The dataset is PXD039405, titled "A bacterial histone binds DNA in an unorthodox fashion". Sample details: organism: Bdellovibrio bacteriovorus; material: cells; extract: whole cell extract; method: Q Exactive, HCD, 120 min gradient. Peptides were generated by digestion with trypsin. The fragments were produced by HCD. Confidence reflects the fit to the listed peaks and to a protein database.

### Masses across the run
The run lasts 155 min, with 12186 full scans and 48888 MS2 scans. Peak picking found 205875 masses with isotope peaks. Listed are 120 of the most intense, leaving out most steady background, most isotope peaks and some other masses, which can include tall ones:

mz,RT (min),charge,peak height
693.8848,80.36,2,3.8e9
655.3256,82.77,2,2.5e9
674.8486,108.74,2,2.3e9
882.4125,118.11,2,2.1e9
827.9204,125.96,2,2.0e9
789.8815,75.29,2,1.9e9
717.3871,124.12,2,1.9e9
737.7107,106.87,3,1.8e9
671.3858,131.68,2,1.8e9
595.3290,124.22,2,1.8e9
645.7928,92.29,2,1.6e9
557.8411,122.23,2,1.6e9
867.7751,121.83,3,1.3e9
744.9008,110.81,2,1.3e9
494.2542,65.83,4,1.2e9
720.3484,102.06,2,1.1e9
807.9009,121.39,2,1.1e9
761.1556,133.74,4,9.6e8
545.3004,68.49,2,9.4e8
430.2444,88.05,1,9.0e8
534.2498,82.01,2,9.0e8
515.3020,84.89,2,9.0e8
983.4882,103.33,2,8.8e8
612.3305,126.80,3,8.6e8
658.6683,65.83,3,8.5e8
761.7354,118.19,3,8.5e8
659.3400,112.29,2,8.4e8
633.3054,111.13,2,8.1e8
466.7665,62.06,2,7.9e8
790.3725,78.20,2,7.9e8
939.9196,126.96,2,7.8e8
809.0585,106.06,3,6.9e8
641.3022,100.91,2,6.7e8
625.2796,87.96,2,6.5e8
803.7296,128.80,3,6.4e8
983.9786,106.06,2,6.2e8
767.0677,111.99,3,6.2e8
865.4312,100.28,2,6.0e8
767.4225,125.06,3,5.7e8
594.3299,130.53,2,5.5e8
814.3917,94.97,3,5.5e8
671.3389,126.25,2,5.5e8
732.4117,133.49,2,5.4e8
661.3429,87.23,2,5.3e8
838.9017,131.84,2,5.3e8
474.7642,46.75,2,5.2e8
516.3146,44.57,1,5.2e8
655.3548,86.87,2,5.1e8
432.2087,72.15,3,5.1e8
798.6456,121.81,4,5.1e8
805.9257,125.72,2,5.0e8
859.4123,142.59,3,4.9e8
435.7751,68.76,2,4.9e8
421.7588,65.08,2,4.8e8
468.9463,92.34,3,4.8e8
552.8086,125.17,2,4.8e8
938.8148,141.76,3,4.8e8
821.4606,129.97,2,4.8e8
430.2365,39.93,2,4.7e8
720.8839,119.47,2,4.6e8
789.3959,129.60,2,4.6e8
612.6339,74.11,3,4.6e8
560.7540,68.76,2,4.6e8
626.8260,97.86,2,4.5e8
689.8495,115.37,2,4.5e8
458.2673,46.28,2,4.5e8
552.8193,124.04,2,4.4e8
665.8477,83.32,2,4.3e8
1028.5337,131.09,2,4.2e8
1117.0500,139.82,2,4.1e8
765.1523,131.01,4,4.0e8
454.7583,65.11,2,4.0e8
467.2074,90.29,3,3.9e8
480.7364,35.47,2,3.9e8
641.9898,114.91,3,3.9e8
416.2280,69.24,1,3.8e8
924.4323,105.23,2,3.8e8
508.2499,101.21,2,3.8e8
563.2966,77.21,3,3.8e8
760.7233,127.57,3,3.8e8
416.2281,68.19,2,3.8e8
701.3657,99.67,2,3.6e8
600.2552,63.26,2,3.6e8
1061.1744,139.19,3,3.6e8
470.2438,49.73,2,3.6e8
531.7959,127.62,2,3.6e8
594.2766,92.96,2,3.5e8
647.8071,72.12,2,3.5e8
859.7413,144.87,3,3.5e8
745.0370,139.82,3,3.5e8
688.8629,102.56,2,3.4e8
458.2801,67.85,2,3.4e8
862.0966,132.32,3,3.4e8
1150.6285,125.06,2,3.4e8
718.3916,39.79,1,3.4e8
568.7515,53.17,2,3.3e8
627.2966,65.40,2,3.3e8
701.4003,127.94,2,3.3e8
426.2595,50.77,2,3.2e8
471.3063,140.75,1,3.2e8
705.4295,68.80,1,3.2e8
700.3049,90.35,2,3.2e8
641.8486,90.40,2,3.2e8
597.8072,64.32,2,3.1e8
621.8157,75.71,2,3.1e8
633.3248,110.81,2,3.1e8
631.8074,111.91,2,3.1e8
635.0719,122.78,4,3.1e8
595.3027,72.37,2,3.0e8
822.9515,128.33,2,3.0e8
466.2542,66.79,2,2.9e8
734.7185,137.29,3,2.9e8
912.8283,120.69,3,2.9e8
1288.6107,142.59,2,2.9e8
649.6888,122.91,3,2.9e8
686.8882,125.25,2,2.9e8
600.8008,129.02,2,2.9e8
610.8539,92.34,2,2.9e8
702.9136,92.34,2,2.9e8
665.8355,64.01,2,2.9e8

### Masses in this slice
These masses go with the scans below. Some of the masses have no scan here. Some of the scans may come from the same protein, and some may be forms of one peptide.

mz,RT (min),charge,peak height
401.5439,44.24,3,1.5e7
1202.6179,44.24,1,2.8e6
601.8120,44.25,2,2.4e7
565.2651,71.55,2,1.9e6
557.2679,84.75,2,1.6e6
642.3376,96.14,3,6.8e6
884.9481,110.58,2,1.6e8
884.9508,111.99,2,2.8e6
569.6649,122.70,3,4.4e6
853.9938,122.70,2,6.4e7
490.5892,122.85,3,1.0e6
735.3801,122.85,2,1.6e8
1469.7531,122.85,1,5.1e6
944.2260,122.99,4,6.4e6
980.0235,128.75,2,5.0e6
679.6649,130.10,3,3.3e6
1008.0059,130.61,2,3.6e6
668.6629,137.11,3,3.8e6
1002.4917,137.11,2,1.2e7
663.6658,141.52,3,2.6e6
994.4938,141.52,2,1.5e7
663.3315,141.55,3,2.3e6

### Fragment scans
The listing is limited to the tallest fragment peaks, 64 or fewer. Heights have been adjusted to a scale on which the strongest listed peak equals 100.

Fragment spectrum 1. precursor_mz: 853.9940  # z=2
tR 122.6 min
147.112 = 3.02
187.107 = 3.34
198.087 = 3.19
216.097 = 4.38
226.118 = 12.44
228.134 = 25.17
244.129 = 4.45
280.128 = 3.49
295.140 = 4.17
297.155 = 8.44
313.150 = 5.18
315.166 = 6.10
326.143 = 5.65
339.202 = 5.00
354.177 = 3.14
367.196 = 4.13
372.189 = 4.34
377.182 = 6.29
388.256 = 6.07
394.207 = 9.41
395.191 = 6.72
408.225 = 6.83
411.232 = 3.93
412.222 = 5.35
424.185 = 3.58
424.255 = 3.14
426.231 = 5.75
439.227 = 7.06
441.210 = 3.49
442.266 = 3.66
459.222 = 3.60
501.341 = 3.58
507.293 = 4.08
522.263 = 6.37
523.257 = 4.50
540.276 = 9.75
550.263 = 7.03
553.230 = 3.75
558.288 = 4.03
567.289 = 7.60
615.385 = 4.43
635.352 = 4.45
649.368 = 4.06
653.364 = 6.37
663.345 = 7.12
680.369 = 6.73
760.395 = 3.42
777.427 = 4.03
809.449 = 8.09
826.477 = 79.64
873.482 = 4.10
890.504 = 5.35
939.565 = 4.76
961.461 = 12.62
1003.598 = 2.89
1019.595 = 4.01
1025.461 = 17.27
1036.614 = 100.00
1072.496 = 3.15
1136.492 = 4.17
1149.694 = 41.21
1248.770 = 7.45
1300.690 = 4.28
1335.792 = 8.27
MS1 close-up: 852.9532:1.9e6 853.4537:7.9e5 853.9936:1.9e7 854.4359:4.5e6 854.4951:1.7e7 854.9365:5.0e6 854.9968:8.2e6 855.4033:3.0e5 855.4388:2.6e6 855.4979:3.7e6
Interpreted peaks: y1 at 147.112, internal SV at 187.107, internal QS-H2O at 198.087, internal QS at 216.097, b3-H2O at 226.118, internal VQ at 228.134, b3 at 244.129, internal SVQ-H2O at 297.155, internal SVQ at 315.166, b4-H2O at 354.177, b4 at 372.189, y4 at 388.256, internal IPNN at 439.227, b5-H2O at 441.210, b5 at 459.222, y5 at 501.341, b6-H2O at 540.276, b6 at 558.288, internal PNNLGA at 567.289, y6 at 615.385, internal PIPNNL at 649.368, b7-H2O at 653.364, y8-NH3 at 809.449, y8 at 826.477, y9 at 939.565, y10-NH3 at 1019.595, y10 at 1036.614, y11 at 1149.694, y12 at 1248.770, y13 at 1335.792
Candidates:
* GSVQSVLPIPNNLGAIK, 99%
Source protein: Tail-specific protease (prc, Q6MP94)

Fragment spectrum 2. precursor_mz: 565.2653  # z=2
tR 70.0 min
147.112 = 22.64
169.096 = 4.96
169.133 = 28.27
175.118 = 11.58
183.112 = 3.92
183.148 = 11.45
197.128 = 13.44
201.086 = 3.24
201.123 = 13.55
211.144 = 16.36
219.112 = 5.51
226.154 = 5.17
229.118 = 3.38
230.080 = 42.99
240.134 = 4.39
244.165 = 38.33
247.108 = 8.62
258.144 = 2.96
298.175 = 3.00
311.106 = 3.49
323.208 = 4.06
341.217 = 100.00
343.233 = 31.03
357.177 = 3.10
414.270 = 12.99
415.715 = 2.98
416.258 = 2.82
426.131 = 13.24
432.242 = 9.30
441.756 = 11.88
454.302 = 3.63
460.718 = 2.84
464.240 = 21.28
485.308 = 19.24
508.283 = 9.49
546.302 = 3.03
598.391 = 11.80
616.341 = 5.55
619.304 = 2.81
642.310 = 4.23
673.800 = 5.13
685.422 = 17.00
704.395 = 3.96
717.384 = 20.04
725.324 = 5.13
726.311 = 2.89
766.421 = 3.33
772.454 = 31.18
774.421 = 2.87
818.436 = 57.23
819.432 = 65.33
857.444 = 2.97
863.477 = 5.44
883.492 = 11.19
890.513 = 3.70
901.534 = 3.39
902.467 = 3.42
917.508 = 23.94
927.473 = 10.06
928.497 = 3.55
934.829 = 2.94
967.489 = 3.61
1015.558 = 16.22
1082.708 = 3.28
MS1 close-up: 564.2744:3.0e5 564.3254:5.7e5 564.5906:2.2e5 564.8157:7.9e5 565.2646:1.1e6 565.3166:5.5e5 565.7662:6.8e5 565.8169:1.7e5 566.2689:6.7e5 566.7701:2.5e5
Interpreted peaks: y1 at 147.112, y2-H2O at 226.154, y2 at 244.165, b2-CH4SO at 247.108, internal SLP at 298.175, b2 at 311.106, y3-H2O at 323.208, y3 at 341.217, b3 at 426.131, y4 at 454.302, y6 at 704.395
Candidates:
* YM[+15.9949]DYSLPPK, 99%
Source protein: Tail-specific protease (prc, Q6MP94)

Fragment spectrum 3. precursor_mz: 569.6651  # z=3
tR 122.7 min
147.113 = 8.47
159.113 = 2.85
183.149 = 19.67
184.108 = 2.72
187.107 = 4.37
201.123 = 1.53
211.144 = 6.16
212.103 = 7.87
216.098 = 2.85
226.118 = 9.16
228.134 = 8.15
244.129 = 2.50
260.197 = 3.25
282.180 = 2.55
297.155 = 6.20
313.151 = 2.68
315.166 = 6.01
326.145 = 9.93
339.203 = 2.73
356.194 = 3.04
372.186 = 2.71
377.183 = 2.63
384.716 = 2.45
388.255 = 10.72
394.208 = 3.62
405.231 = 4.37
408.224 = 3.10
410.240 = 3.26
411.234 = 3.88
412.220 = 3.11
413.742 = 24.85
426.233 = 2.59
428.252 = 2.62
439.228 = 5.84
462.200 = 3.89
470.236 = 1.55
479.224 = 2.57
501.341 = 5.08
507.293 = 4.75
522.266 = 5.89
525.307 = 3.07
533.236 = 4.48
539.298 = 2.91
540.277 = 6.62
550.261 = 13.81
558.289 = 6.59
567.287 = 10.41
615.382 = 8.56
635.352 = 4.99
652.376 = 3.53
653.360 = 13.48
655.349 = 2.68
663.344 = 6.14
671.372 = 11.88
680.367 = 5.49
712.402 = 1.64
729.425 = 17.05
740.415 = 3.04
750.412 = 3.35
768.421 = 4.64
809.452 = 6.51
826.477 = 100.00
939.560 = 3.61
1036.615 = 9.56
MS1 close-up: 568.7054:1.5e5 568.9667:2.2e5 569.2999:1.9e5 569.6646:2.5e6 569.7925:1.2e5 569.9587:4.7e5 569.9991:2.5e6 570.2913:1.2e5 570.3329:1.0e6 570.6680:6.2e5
The same neutral mass as scan 1, at another charge and at about the same time. Shared peaks include that scan's b6, y1, y4, y5, y6, y8, y9 and y10.
Interpreted peaks: y1 at 147.113, internal SV-CO at 159.113, internal LP-CO at 183.149, internal PN-CO at 184.108, internal SV at 187.107, internal LP at 211.144, internal PN at 212.103, internal QS at 216.098, b3-H2O at 226.118, internal VQ at 228.134, b3 at 244.129, y2 at 260.197, internal SVQ-H2O at 297.155, internal SVQ at 315.166, internal PNN at 326.145, internal NLGA at 356.194, b4 at 372.186, y4 at 388.255, y8-NH3²⁺ at 405.231, y8²⁺ at 413.742, internal QSVL at 428.252, internal IPNN at 439.228, y5 at 501.341, b6-H2O at 540.277, b6 at 558.289, internal PNNLGA at 567.287, y6 at 615.382, b7-H2O at 653.360, b7 at 671.372, y7-NH3 at 712.402, y7 at 729.425, b8-H2O at 750.412, b8 at 768.421, y8-NH3 at 809.452, y8 at 826.477, y9 at 939.560, y10 at 1036.615
Candidates:
* GSVQSVLPIPNNLGAIK, 99%
Source protein: Tail-specific protease (prc, Q6MP94)

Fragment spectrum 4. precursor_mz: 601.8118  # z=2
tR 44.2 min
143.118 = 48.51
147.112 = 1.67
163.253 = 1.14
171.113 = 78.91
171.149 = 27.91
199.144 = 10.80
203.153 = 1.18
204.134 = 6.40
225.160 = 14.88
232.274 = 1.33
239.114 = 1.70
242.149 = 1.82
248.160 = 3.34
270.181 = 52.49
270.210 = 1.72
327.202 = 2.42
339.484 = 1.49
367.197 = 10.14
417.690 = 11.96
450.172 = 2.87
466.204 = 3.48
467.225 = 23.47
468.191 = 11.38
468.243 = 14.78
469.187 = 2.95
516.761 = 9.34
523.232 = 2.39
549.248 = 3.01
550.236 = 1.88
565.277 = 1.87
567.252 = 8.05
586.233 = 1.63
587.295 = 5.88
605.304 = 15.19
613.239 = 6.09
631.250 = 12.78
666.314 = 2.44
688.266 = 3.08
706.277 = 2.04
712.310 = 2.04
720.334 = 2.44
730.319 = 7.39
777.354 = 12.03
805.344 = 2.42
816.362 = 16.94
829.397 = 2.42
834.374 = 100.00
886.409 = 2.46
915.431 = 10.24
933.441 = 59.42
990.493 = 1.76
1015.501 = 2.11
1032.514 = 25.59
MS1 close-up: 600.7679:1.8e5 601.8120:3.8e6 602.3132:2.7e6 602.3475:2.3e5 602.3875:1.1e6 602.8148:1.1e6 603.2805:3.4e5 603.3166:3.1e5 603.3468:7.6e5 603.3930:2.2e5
Interpreted peaks: a2 at 143.118, y1 at 147.112, b2 at 171.113, internal VV-CO at 171.149, internal VV at 199.144, y2 at 204.134, internal HT at 239.114, b3 at 270.181, y3 at 367.197, y8²⁺ at 417.690, y9²⁺ at 467.225, y4 at 468.243, y10²⁺ at 516.761, y5-H2O at 587.295, y5 at 605.304, y6 at 720.334, y7 at 777.354, y8-H2O at 816.362, y8 at 834.374, y9-H2O at 915.431, y9 at 933.441, y10 at 1032.514
Candidates:
* AVVVGGDHTYGK, 99%
Source protein: Tail-specific protease (prc, Q6MP94)

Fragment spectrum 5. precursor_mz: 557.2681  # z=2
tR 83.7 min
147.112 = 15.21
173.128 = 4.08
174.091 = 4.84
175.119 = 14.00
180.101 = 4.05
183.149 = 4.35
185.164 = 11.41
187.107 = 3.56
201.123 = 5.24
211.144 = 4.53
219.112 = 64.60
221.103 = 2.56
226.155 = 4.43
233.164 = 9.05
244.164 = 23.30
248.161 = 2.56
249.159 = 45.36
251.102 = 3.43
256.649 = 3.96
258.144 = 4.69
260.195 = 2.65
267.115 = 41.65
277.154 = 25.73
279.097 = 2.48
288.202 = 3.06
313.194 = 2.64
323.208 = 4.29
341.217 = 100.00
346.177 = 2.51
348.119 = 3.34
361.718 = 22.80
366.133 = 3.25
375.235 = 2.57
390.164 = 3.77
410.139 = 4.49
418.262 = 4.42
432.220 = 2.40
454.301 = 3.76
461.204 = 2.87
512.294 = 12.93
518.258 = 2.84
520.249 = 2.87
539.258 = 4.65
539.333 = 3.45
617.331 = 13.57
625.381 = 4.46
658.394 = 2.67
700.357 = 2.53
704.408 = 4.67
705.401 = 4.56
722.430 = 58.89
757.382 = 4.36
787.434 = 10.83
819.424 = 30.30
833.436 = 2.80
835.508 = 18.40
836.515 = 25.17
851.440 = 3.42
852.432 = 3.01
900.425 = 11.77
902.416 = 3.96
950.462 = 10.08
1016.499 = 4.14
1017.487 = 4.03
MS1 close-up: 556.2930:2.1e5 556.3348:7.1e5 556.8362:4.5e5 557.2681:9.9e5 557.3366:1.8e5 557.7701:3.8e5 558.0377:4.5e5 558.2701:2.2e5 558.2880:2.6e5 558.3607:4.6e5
Relative to scan 2, this peptide measures about 15.99 Da lighter. Recurring here: that scan's y1, y2, y3 and y4. Shifted by that mass: that scan's b3 to 410.139.
Interpreted peaks: y1 at 147.112, y2-H2O at 226.155, y2 at 244.164, a2 at 267.115, y3-H2O at 323.208, y3 at 341.217, b3 at 410.139, y4 at 454.301, y7 at 819.424, y8 at 950.462
Candidates:
* YMDYSLPPK, 99%
Source protein: Tail-specific protease (prc, Q6MP94)
Looks chimeric with: YILPIHSIR [z=2] - y1 at 175.119, b2 at 277.154, y2 at 288.202, y3 at 375.235, y4 at 512.294, y5 at 625.381, y6 at 722.430, y7 at 835.508

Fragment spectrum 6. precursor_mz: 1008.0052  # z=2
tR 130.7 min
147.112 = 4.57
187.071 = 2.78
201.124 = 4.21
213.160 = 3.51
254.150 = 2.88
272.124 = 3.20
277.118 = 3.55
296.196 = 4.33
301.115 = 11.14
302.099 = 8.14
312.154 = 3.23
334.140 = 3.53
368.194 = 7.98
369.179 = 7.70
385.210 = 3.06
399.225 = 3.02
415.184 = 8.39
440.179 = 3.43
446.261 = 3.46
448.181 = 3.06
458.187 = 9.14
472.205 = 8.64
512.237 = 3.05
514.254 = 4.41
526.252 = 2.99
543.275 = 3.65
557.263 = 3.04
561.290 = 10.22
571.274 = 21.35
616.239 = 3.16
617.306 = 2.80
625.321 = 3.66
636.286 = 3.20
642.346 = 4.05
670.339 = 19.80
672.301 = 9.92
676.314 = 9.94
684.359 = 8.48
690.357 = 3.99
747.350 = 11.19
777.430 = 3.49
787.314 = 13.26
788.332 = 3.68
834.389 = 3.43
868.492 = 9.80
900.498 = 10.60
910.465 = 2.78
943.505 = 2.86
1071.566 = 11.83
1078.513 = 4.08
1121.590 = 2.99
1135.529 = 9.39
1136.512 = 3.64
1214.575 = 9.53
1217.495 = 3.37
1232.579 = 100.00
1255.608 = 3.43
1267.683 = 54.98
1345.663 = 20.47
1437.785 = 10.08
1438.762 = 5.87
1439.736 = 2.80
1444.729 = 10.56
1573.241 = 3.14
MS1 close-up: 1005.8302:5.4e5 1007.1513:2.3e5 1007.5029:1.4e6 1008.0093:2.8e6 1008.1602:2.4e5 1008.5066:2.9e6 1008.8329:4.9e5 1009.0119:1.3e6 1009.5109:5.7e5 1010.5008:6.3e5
Interpreted peaks: y1 at 147.112, internal DA at 187.071, internal IV at 213.160, b3 at 272.124, internal DAD at 302.099, internal ADIV at 399.225, internal DADI at 415.184, b5-H2O at 440.179, y4 at 446.261, b5 at 458.187, y5-H2O at 543.275, y5 at 561.290, b6 at 571.274, a7 at 642.346, b7 at 670.339, y6 at 676.314, y7 at 747.350, y8 at 834.389, y10 at 1078.513, y11 at 1135.529, y12-H2O at 1214.575, y12 at 1232.579, y13 at 1345.663, y14 at 1444.729
Candidates:
* GVDADIVLPGPFSADDIGEK, 99%
Source protein: Tail-specific protease (prc, Q6MP94)

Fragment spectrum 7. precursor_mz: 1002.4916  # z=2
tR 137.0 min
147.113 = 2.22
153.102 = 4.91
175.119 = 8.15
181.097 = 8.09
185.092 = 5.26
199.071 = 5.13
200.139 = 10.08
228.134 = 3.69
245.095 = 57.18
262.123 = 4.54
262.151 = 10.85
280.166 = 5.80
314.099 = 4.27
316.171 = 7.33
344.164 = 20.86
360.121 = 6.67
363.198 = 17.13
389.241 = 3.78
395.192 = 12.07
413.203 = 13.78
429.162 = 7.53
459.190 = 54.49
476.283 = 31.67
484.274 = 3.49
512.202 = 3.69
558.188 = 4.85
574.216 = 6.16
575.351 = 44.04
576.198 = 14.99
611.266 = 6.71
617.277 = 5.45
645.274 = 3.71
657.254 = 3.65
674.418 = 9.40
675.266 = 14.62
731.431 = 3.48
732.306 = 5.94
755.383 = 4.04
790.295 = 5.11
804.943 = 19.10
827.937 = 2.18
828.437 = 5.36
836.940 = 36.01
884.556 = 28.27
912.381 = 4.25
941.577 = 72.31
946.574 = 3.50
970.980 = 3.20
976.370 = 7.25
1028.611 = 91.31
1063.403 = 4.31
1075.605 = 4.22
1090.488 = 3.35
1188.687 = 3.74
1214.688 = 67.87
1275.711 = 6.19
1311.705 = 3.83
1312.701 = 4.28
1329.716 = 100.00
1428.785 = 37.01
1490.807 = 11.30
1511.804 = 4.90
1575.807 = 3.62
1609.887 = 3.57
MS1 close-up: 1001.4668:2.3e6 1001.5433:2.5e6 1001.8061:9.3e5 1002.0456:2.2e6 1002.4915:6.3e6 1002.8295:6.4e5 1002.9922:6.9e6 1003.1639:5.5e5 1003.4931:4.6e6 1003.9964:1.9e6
Interpreted peaks: y1 at 175.119, b2-H2O at 199.071, internal PM[+15.9949] at 245.095, y2 at 262.151, b3-H2O at 314.099, internal PM[+15.9949]V at 344.164, internal DPM[+15.9949] at 360.121, y3 at 363.198, b4 at 429.162, internal DPM[+15.9949]V at 459.190, y4 at 476.283, b5-CH4SO at 512.202, b5-H2O at 558.188, y5 at 575.351, b5 at 576.198, b6-CH4SO at 611.266, internal PM[+15.9949]VDW at 645.274, b6-H2O at 657.254, y6 at 674.418, b6 at 675.266, internal PM[+15.9949]VDWS at 732.306, b7 at 790.295, y15-CH4SO²⁺ at 804.943, y15-H2O²⁺ at 827.937, y15²⁺ at 836.940, y8 at 884.556, y9 at 941.577, b8 at 976.370, y10 at 1028.611, b9 at 1063.403, y11 at 1214.688, y12-H2O at 1311.705, y12-NH3 at 1312.701, y12 at 1329.716, y13 at 1428.785, y14 at 1575.807
Candidates:
* DTDPM[+15.9949]VDWSGPLVVLTSR, 99%
Source protein: Tail-specific protease (prc, Q6MP94)

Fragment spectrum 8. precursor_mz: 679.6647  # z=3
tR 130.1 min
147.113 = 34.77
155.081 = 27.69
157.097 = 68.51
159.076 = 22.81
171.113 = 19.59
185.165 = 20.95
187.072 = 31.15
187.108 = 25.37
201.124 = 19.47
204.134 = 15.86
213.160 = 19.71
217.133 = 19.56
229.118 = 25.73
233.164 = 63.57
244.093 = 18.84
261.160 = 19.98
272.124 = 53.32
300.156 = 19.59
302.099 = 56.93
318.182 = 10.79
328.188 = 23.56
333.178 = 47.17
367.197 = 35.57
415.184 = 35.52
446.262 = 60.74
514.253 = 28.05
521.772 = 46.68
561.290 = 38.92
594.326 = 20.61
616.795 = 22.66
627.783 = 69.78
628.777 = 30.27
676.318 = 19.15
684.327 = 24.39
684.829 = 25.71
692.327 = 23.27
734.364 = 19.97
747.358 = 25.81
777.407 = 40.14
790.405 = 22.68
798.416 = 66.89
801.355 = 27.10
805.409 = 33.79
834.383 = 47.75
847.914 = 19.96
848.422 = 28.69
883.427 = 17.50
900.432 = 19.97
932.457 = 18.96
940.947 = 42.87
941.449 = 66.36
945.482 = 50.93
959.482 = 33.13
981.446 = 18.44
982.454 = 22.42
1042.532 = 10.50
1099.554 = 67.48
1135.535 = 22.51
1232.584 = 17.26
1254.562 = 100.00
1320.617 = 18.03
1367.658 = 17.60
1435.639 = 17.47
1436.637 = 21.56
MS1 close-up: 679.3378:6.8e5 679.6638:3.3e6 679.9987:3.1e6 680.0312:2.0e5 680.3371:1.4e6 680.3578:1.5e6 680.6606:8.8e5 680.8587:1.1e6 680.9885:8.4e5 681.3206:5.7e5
Interpreted peaks: nothing assigned
Candidates: no confident match

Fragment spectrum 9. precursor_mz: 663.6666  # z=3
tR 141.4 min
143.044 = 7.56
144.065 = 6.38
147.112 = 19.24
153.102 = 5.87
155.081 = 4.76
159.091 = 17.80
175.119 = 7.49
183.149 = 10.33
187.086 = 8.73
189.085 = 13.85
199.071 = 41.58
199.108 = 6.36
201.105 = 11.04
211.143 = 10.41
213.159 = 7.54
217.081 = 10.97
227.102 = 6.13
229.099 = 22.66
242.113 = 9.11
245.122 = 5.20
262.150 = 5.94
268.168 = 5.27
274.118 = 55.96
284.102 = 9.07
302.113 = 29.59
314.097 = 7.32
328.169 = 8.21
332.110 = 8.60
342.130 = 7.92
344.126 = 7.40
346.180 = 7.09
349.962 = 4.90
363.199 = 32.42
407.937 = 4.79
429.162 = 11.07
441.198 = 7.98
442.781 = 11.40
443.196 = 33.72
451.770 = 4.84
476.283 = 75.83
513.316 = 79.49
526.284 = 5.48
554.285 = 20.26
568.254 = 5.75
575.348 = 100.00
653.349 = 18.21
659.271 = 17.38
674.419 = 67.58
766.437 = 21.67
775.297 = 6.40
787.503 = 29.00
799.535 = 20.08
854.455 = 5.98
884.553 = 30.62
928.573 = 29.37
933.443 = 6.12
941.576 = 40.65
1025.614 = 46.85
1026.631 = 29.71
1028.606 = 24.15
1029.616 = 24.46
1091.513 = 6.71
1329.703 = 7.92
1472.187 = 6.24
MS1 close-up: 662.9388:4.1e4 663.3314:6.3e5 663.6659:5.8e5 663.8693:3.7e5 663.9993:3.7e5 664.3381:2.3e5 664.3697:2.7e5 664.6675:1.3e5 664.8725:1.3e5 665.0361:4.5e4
Interpreted peaks: internal GP at 155.081, imm. W at 159.091, y1 at 175.119, internal PL-CO at 183.149, a2 at 189.085, b2-H2O at 199.071, internal PM-CO at 201.105, internal PL at 211.143, internal LV at 213.159, b2 at 217.081, internal PM at 229.099, internal SGP at 242.113, y2-NH3 at 245.122, y2 at 262.150, internal WS at 274.118, internal DW at 302.113, b3-H2O at 314.097, internal PMV at 328.169, b3 at 332.110, internal DPM at 344.126, y3 at 363.199, b4 at 429.162, y8²⁺ at 442.781, internal DPMV at 443.196, y4 at 476.283, y5 at 575.348, b6 at 659.271, y6 at 674.419, y7 at 787.503, y8 at 884.553, y9 at 941.576, y10 at 1028.606, y10 13C at 1029.616, y12 at 1329.703
Candidates:
* DTDPMVDWSGPLVVLTSR via the M+1 peak, 99%
Source protein: Tail-specific protease (prc, Q6MP94)

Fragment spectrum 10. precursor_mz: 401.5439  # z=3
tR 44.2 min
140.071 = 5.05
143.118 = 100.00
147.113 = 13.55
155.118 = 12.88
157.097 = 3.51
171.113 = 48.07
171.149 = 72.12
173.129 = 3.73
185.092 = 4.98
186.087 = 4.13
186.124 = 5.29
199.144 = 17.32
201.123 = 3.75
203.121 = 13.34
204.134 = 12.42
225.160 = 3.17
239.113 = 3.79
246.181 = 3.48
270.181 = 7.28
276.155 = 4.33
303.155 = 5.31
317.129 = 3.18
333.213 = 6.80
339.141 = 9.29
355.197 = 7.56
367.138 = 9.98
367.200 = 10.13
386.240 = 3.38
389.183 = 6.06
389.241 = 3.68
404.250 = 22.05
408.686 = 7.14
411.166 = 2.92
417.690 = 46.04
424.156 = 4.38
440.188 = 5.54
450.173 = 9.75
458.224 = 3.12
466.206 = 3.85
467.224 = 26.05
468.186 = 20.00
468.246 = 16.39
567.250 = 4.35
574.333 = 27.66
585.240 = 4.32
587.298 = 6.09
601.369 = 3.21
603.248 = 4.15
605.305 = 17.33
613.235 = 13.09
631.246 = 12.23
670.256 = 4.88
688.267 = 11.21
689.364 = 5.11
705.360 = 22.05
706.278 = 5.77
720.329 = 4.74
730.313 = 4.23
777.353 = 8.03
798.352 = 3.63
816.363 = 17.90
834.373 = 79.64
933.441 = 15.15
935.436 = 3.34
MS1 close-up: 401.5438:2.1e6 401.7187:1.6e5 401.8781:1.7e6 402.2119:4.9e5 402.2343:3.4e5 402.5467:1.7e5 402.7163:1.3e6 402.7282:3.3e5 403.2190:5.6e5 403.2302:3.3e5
The same neutral mass as scan 4, at another charge and at about the same time. Recurring here: that scan's y4, y5, y6, y7, y8, y8²⁺, y9 and y9²⁺.
Interpreted peaks: a2 at 143.118, y1 at 147.113, internal VG at 157.097, b2 at 171.113, internal VV-CO at 171.149, y2-H2O at 186.124, internal VV at 199.144, y2 at 204.134, internal HT at 239.113, b3 at 270.181, y5²⁺ at 303.155, internal GGDH at 367.138, y3 at 367.200, y7²⁺ at 389.183, y8-H2O²⁺ at 408.686, y8²⁺ at 417.690, y9-H2O²⁺ at 458.224, y9²⁺ at 467.224, y4 at 468.246, y5-H2O at 587.298, y5 at 605.305, y6 at 720.329, y7 at 777.353, y8-H2O at 816.363, y8 at 834.373, y9 at 933.441
Candidates:
* AVVVGGDHTYGK, 99%
Source protein: Tail-specific protease (prc, Q6MP94)

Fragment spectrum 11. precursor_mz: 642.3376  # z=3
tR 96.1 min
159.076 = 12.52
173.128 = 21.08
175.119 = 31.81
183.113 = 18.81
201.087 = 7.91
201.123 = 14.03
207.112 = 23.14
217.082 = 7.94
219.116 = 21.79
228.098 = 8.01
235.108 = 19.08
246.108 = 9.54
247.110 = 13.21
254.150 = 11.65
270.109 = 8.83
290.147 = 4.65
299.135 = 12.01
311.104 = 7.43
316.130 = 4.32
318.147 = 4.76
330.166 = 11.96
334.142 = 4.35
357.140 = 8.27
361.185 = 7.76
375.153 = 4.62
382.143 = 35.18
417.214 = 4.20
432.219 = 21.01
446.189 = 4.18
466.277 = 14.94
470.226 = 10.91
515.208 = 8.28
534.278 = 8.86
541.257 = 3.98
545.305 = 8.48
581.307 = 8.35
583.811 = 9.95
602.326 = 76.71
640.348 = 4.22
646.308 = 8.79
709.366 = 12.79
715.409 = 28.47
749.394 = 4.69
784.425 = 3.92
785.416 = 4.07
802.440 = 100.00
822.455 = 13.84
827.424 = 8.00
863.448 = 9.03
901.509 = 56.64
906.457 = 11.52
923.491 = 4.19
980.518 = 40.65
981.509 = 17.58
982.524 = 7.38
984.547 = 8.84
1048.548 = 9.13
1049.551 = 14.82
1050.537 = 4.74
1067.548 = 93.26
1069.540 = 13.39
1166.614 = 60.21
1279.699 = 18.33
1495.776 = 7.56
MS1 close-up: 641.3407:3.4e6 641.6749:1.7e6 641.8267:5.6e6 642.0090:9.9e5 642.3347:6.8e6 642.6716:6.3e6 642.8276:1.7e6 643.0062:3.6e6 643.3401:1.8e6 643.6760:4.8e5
Interpreted peaks: internal SA at 159.076, a2 at 173.128, y1 at 175.119, b2-H2O at 183.113, b2 at 201.123, internal SE at 217.082, internal SAS-H2O at 228.098, internal SAS at 246.108, b3-H2O at 254.150, internal SEI at 330.166, internal SASE at 375.153, y3 at 466.277, y9²⁺ at 534.278, y4 at 581.307, y10²⁺ at 583.811, y11²⁺ at 640.348, b7 at 646.308, y5 at 709.366, y6 at 822.455, y15²⁺ at 827.424, y17²⁺ at 906.457, y7 at 923.491, y8 at 980.518, y9-H2O at 1049.551, y9 at 1067.548, y10 at 1166.614, y11 at 1279.699, y13 at 1495.776
Candidates:
* ISASASEIVSGTLQDYKR, 99%
Source protein: Tail-specific protease (prc, Q6MP94)
Looks chimeric with: AYM[+15.9949]VSLGIAADR [z=2] - b2 at 235.108, y2 at 290.147, y3 at 361.185, b3 at 382.143, y4 at 432.219, y5 at 545.305, y6 at 602.326, y7 at 715.409, y8 at 802.440, y9 at 901.509, y10 at 1048.548

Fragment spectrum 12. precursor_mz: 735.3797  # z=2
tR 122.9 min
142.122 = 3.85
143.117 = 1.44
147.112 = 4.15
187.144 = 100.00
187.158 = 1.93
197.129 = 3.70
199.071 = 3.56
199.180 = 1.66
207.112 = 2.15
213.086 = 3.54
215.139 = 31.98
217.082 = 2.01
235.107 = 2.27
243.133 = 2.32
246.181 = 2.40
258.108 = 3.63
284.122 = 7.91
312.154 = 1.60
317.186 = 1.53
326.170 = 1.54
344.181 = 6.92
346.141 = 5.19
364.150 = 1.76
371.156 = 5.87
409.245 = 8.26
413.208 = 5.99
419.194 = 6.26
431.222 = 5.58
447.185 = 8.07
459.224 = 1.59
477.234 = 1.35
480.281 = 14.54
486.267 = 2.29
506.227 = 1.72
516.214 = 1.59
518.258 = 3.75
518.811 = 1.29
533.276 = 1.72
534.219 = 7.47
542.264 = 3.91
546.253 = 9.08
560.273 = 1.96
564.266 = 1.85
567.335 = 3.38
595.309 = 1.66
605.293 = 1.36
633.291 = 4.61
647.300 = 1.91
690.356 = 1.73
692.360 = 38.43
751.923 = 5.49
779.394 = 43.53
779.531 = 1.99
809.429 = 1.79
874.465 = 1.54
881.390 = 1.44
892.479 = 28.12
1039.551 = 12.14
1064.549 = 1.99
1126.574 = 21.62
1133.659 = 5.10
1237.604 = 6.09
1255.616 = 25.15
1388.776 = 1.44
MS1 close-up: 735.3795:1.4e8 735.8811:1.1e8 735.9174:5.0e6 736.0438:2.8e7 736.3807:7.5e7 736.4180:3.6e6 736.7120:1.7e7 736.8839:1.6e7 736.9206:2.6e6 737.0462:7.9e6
Interpreted peaks: y1 at 147.112, a2 at 187.144, b2-H2O at 197.129, internal ES-H2O at 199.071, internal SF-CO at 207.112, internal PD at 213.086, b2 at 215.139, internal ES at 217.082, internal SF at 235.107, internal IE at 243.133, y2 at 246.181, internal PDA at 284.122, b3-H2O at 326.170, b3 at 344.181, internal ESF-H2O at 346.141, internal ESF at 364.150, internal SPDA at 371.156, y3 at 409.245, b4-H2O at 413.208, internal PDAY at 447.185, internal IESF at 477.234, y4 at 480.281, internal PDAYV at 546.253, b5-H2O at 560.273, y5 at 595.309, y6 at 692.360, y7 at 779.394, y8-H2O at 874.465, y8 at 892.479, y9 at 1039.551, y10 at 1126.574, y11-H2O at 1237.604, y11 at 1255.616
Candidates:
* TIESFLSPDAYVK, 99%
Source protein: Tail-specific protease (prc, Q6MP94)

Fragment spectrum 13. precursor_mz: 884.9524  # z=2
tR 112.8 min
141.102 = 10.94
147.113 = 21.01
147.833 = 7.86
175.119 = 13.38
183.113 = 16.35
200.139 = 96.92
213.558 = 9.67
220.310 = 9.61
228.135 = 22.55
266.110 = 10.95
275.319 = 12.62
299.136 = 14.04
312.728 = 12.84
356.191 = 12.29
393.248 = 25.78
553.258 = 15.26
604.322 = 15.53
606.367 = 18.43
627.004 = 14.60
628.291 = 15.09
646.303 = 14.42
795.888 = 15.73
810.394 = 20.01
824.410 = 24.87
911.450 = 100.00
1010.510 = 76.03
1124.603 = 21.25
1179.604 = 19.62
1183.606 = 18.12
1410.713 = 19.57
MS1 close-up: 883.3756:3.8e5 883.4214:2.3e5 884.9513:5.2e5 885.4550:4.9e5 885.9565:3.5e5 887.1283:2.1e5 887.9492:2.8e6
Compared with scan 11, this peptide measures about 156.10 Da lighter. Recurring here: that scan's b7. Moved by the same mass: that scan's y5 to 553.258 (y4 here), y8 to 824.410 (y7 here), y9 to 911.450 (y8 here), y10 to 1010.510 (y9 here).
Interpreted peaks: y1 at 147.113, b2-H2O at 183.113, y4 at 553.258, b7-H2O at 628.291, b7 at 646.303, y7 at 824.410, y8 at 911.450, y9 at 1010.510, y13 at 1410.713
Candidates:
* ISASASEIVSGTLQDYK, 90%
Source protein: Tail-specific protease (prc, Q6MP94)

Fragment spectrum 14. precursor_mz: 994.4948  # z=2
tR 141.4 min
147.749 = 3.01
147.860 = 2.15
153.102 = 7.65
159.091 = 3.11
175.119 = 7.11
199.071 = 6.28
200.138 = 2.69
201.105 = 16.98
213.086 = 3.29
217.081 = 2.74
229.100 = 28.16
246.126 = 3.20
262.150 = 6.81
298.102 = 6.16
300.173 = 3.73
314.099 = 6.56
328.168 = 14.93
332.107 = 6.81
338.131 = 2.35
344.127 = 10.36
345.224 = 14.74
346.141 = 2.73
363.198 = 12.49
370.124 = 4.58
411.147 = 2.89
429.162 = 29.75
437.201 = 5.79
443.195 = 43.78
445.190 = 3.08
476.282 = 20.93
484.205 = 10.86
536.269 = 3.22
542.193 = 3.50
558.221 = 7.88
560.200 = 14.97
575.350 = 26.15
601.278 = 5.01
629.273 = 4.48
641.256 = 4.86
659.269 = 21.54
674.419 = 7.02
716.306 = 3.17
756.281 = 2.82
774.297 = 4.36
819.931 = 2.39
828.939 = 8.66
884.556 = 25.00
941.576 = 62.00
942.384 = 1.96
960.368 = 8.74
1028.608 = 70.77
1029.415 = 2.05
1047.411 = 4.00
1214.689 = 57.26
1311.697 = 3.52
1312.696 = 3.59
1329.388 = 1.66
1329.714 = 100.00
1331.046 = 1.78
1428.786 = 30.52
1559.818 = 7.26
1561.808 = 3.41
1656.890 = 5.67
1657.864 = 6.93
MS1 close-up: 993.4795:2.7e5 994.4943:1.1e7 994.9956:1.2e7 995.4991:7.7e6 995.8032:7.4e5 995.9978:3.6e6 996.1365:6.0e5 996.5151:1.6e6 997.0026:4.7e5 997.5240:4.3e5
Relative to scan 7, this peptide measures about 15.99 Da lighter. The peaks in common include scan 7's y5, y6, y8, y9, y10, y11, y12 and y13. Shifted by that mass: scan 7's b5 to 560.200, b6 to 659.269, b7 to 774.297, b8 to 960.368, b9 to 1047.411.
Interpreted peaks: imm. W at 159.091, y1 at 175.119, b2-H2O at 199.071, internal PM-CO at 201.105, internal DP at 213.086, b2 at 217.081, internal PM at 229.100, y2 at 262.150, b3-H2O at 314.099, internal PMV at 328.168, b3 at 332.107, internal DPM at 344.127, internal MVD at 346.141, y3 at 363.198, b4-H2O at 411.147, b4 at 429.162, internal DPMV at 443.195, y4 at 476.282, b5-H2O at 542.193, b5 at 560.200, y5 at 575.350, internal PMVDW at 629.273, b6-H2O at 641.256, b6 at 659.269, y6 at 674.419, internal PMVDWS at 716.306, b7-H2O at 756.281, b7 at 774.297, y15-H2O²⁺ at 819.931, y15²⁺ at 828.939, y8 at 884.556, y9 at 941.576, b8 at 960.368, y10 at 1028.608, b9 at 1047.411, y11 at 1214.689, y12-H2O at 1311.697, y12-NH3 at 1312.696, y12 at 1329.714, y13 at 1428.786, y14 at 1559.818
Candidates:
* DTDPMVDWSGPLVVLTSR, 99%
Source protein: Tail-specific protease (prc, Q6MP94)

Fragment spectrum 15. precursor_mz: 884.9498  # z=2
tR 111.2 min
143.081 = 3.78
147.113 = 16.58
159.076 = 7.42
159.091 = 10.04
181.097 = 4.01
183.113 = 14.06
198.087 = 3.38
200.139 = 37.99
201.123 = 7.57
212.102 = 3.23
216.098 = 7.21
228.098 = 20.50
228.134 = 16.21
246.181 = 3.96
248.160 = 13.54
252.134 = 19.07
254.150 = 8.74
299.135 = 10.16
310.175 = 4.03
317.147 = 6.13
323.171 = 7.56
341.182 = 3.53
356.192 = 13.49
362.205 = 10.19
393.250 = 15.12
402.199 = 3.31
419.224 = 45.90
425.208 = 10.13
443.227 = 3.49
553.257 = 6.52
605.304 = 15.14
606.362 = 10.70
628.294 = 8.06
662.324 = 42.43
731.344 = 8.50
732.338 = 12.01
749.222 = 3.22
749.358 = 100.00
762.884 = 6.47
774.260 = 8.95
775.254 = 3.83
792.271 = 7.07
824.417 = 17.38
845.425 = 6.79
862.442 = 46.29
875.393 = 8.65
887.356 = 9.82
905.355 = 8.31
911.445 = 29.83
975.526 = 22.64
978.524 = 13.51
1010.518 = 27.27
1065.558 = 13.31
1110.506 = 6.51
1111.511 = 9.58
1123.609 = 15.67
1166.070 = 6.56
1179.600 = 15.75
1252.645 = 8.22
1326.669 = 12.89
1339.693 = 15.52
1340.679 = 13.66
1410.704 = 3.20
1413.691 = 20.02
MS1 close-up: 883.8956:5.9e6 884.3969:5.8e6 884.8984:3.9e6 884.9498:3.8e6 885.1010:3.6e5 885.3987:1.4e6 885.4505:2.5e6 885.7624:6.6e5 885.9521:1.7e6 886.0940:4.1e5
The same precursor as scan 13, but 2 min earlier. The peaks in common include scan 13's y1, y4, y7, y8, y9 and y13.
Interpreted peaks: y1 at 147.113, b2-H2O at 183.113, b2 at 201.123, b3-H2O at 254.150, y2 at 310.175, internal SASA at 317.147, b4-H2O at 341.182, y3 at 425.208, y4 at 553.257, b7-H2O at 628.294, y7 at 824.417, y8 at 911.445, y9 at 1010.518, y10 at 1123.609, y11 at 1252.645, b14-H2O at 1326.669, y12 at 1339.693, y13 at 1410.704
Candidates:
* ISASASEIVSGTLQDYK, 99%
Source protein: Tail-specific protease (prc, Q6MP94)

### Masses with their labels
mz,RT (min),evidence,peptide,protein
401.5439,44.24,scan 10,AVVVGGDHTYGK,prc
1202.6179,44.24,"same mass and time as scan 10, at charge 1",AVVVGGDHTYGK,prc
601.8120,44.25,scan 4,AVVVGGDHTYGK,prc
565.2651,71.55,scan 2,YM[+15.9949]DYSLPPK,prc
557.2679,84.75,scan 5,YMDYSLPPK,prc
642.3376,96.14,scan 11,ISASASEIVSGTLQDYKR,prc
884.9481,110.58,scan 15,ISASASEIVSGTLQDYK,prc
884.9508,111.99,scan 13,ISASASEIVSGTLQDYK,prc
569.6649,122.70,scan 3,GSVQSVLPIPNNLGAIK,prc
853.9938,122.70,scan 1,GSVQSVLPIPNNLGAIK,prc
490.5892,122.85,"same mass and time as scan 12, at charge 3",TIESFLSPDAYVK,prc
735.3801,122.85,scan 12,TIESFLSPDAYVK,prc
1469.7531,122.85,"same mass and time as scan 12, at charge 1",TIESFLSPDAYVK,prc
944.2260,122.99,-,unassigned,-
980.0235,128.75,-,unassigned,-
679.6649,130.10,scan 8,unassigned,-
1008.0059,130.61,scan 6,GVDADIVLPGPFSADDIGEK,prc
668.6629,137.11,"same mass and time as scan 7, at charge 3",DTDPM[+15.9949]VDWSGPLVVLTSR,prc
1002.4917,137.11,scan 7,DTDPM[+15.9949]VDWSGPLVVLTSR,prc
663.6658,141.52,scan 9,DTDPMVDWSGPLVVLTSR via the M+1 peak,prc
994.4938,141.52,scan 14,DTDPMVDWSGPLVVLTSR,prc
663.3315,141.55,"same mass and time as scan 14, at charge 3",DTDPMVDWSGPLVVLTSR,prc

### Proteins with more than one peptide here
- Scans 1, 2, 3, 4, 5, 6, 7, 9, 10, 11, 12, 13, 14 and 15: 8 peptides of Tail-specific protease (prc, Q6MP94). These scans cover residues 436-500 and 518-559 of its 673 residues.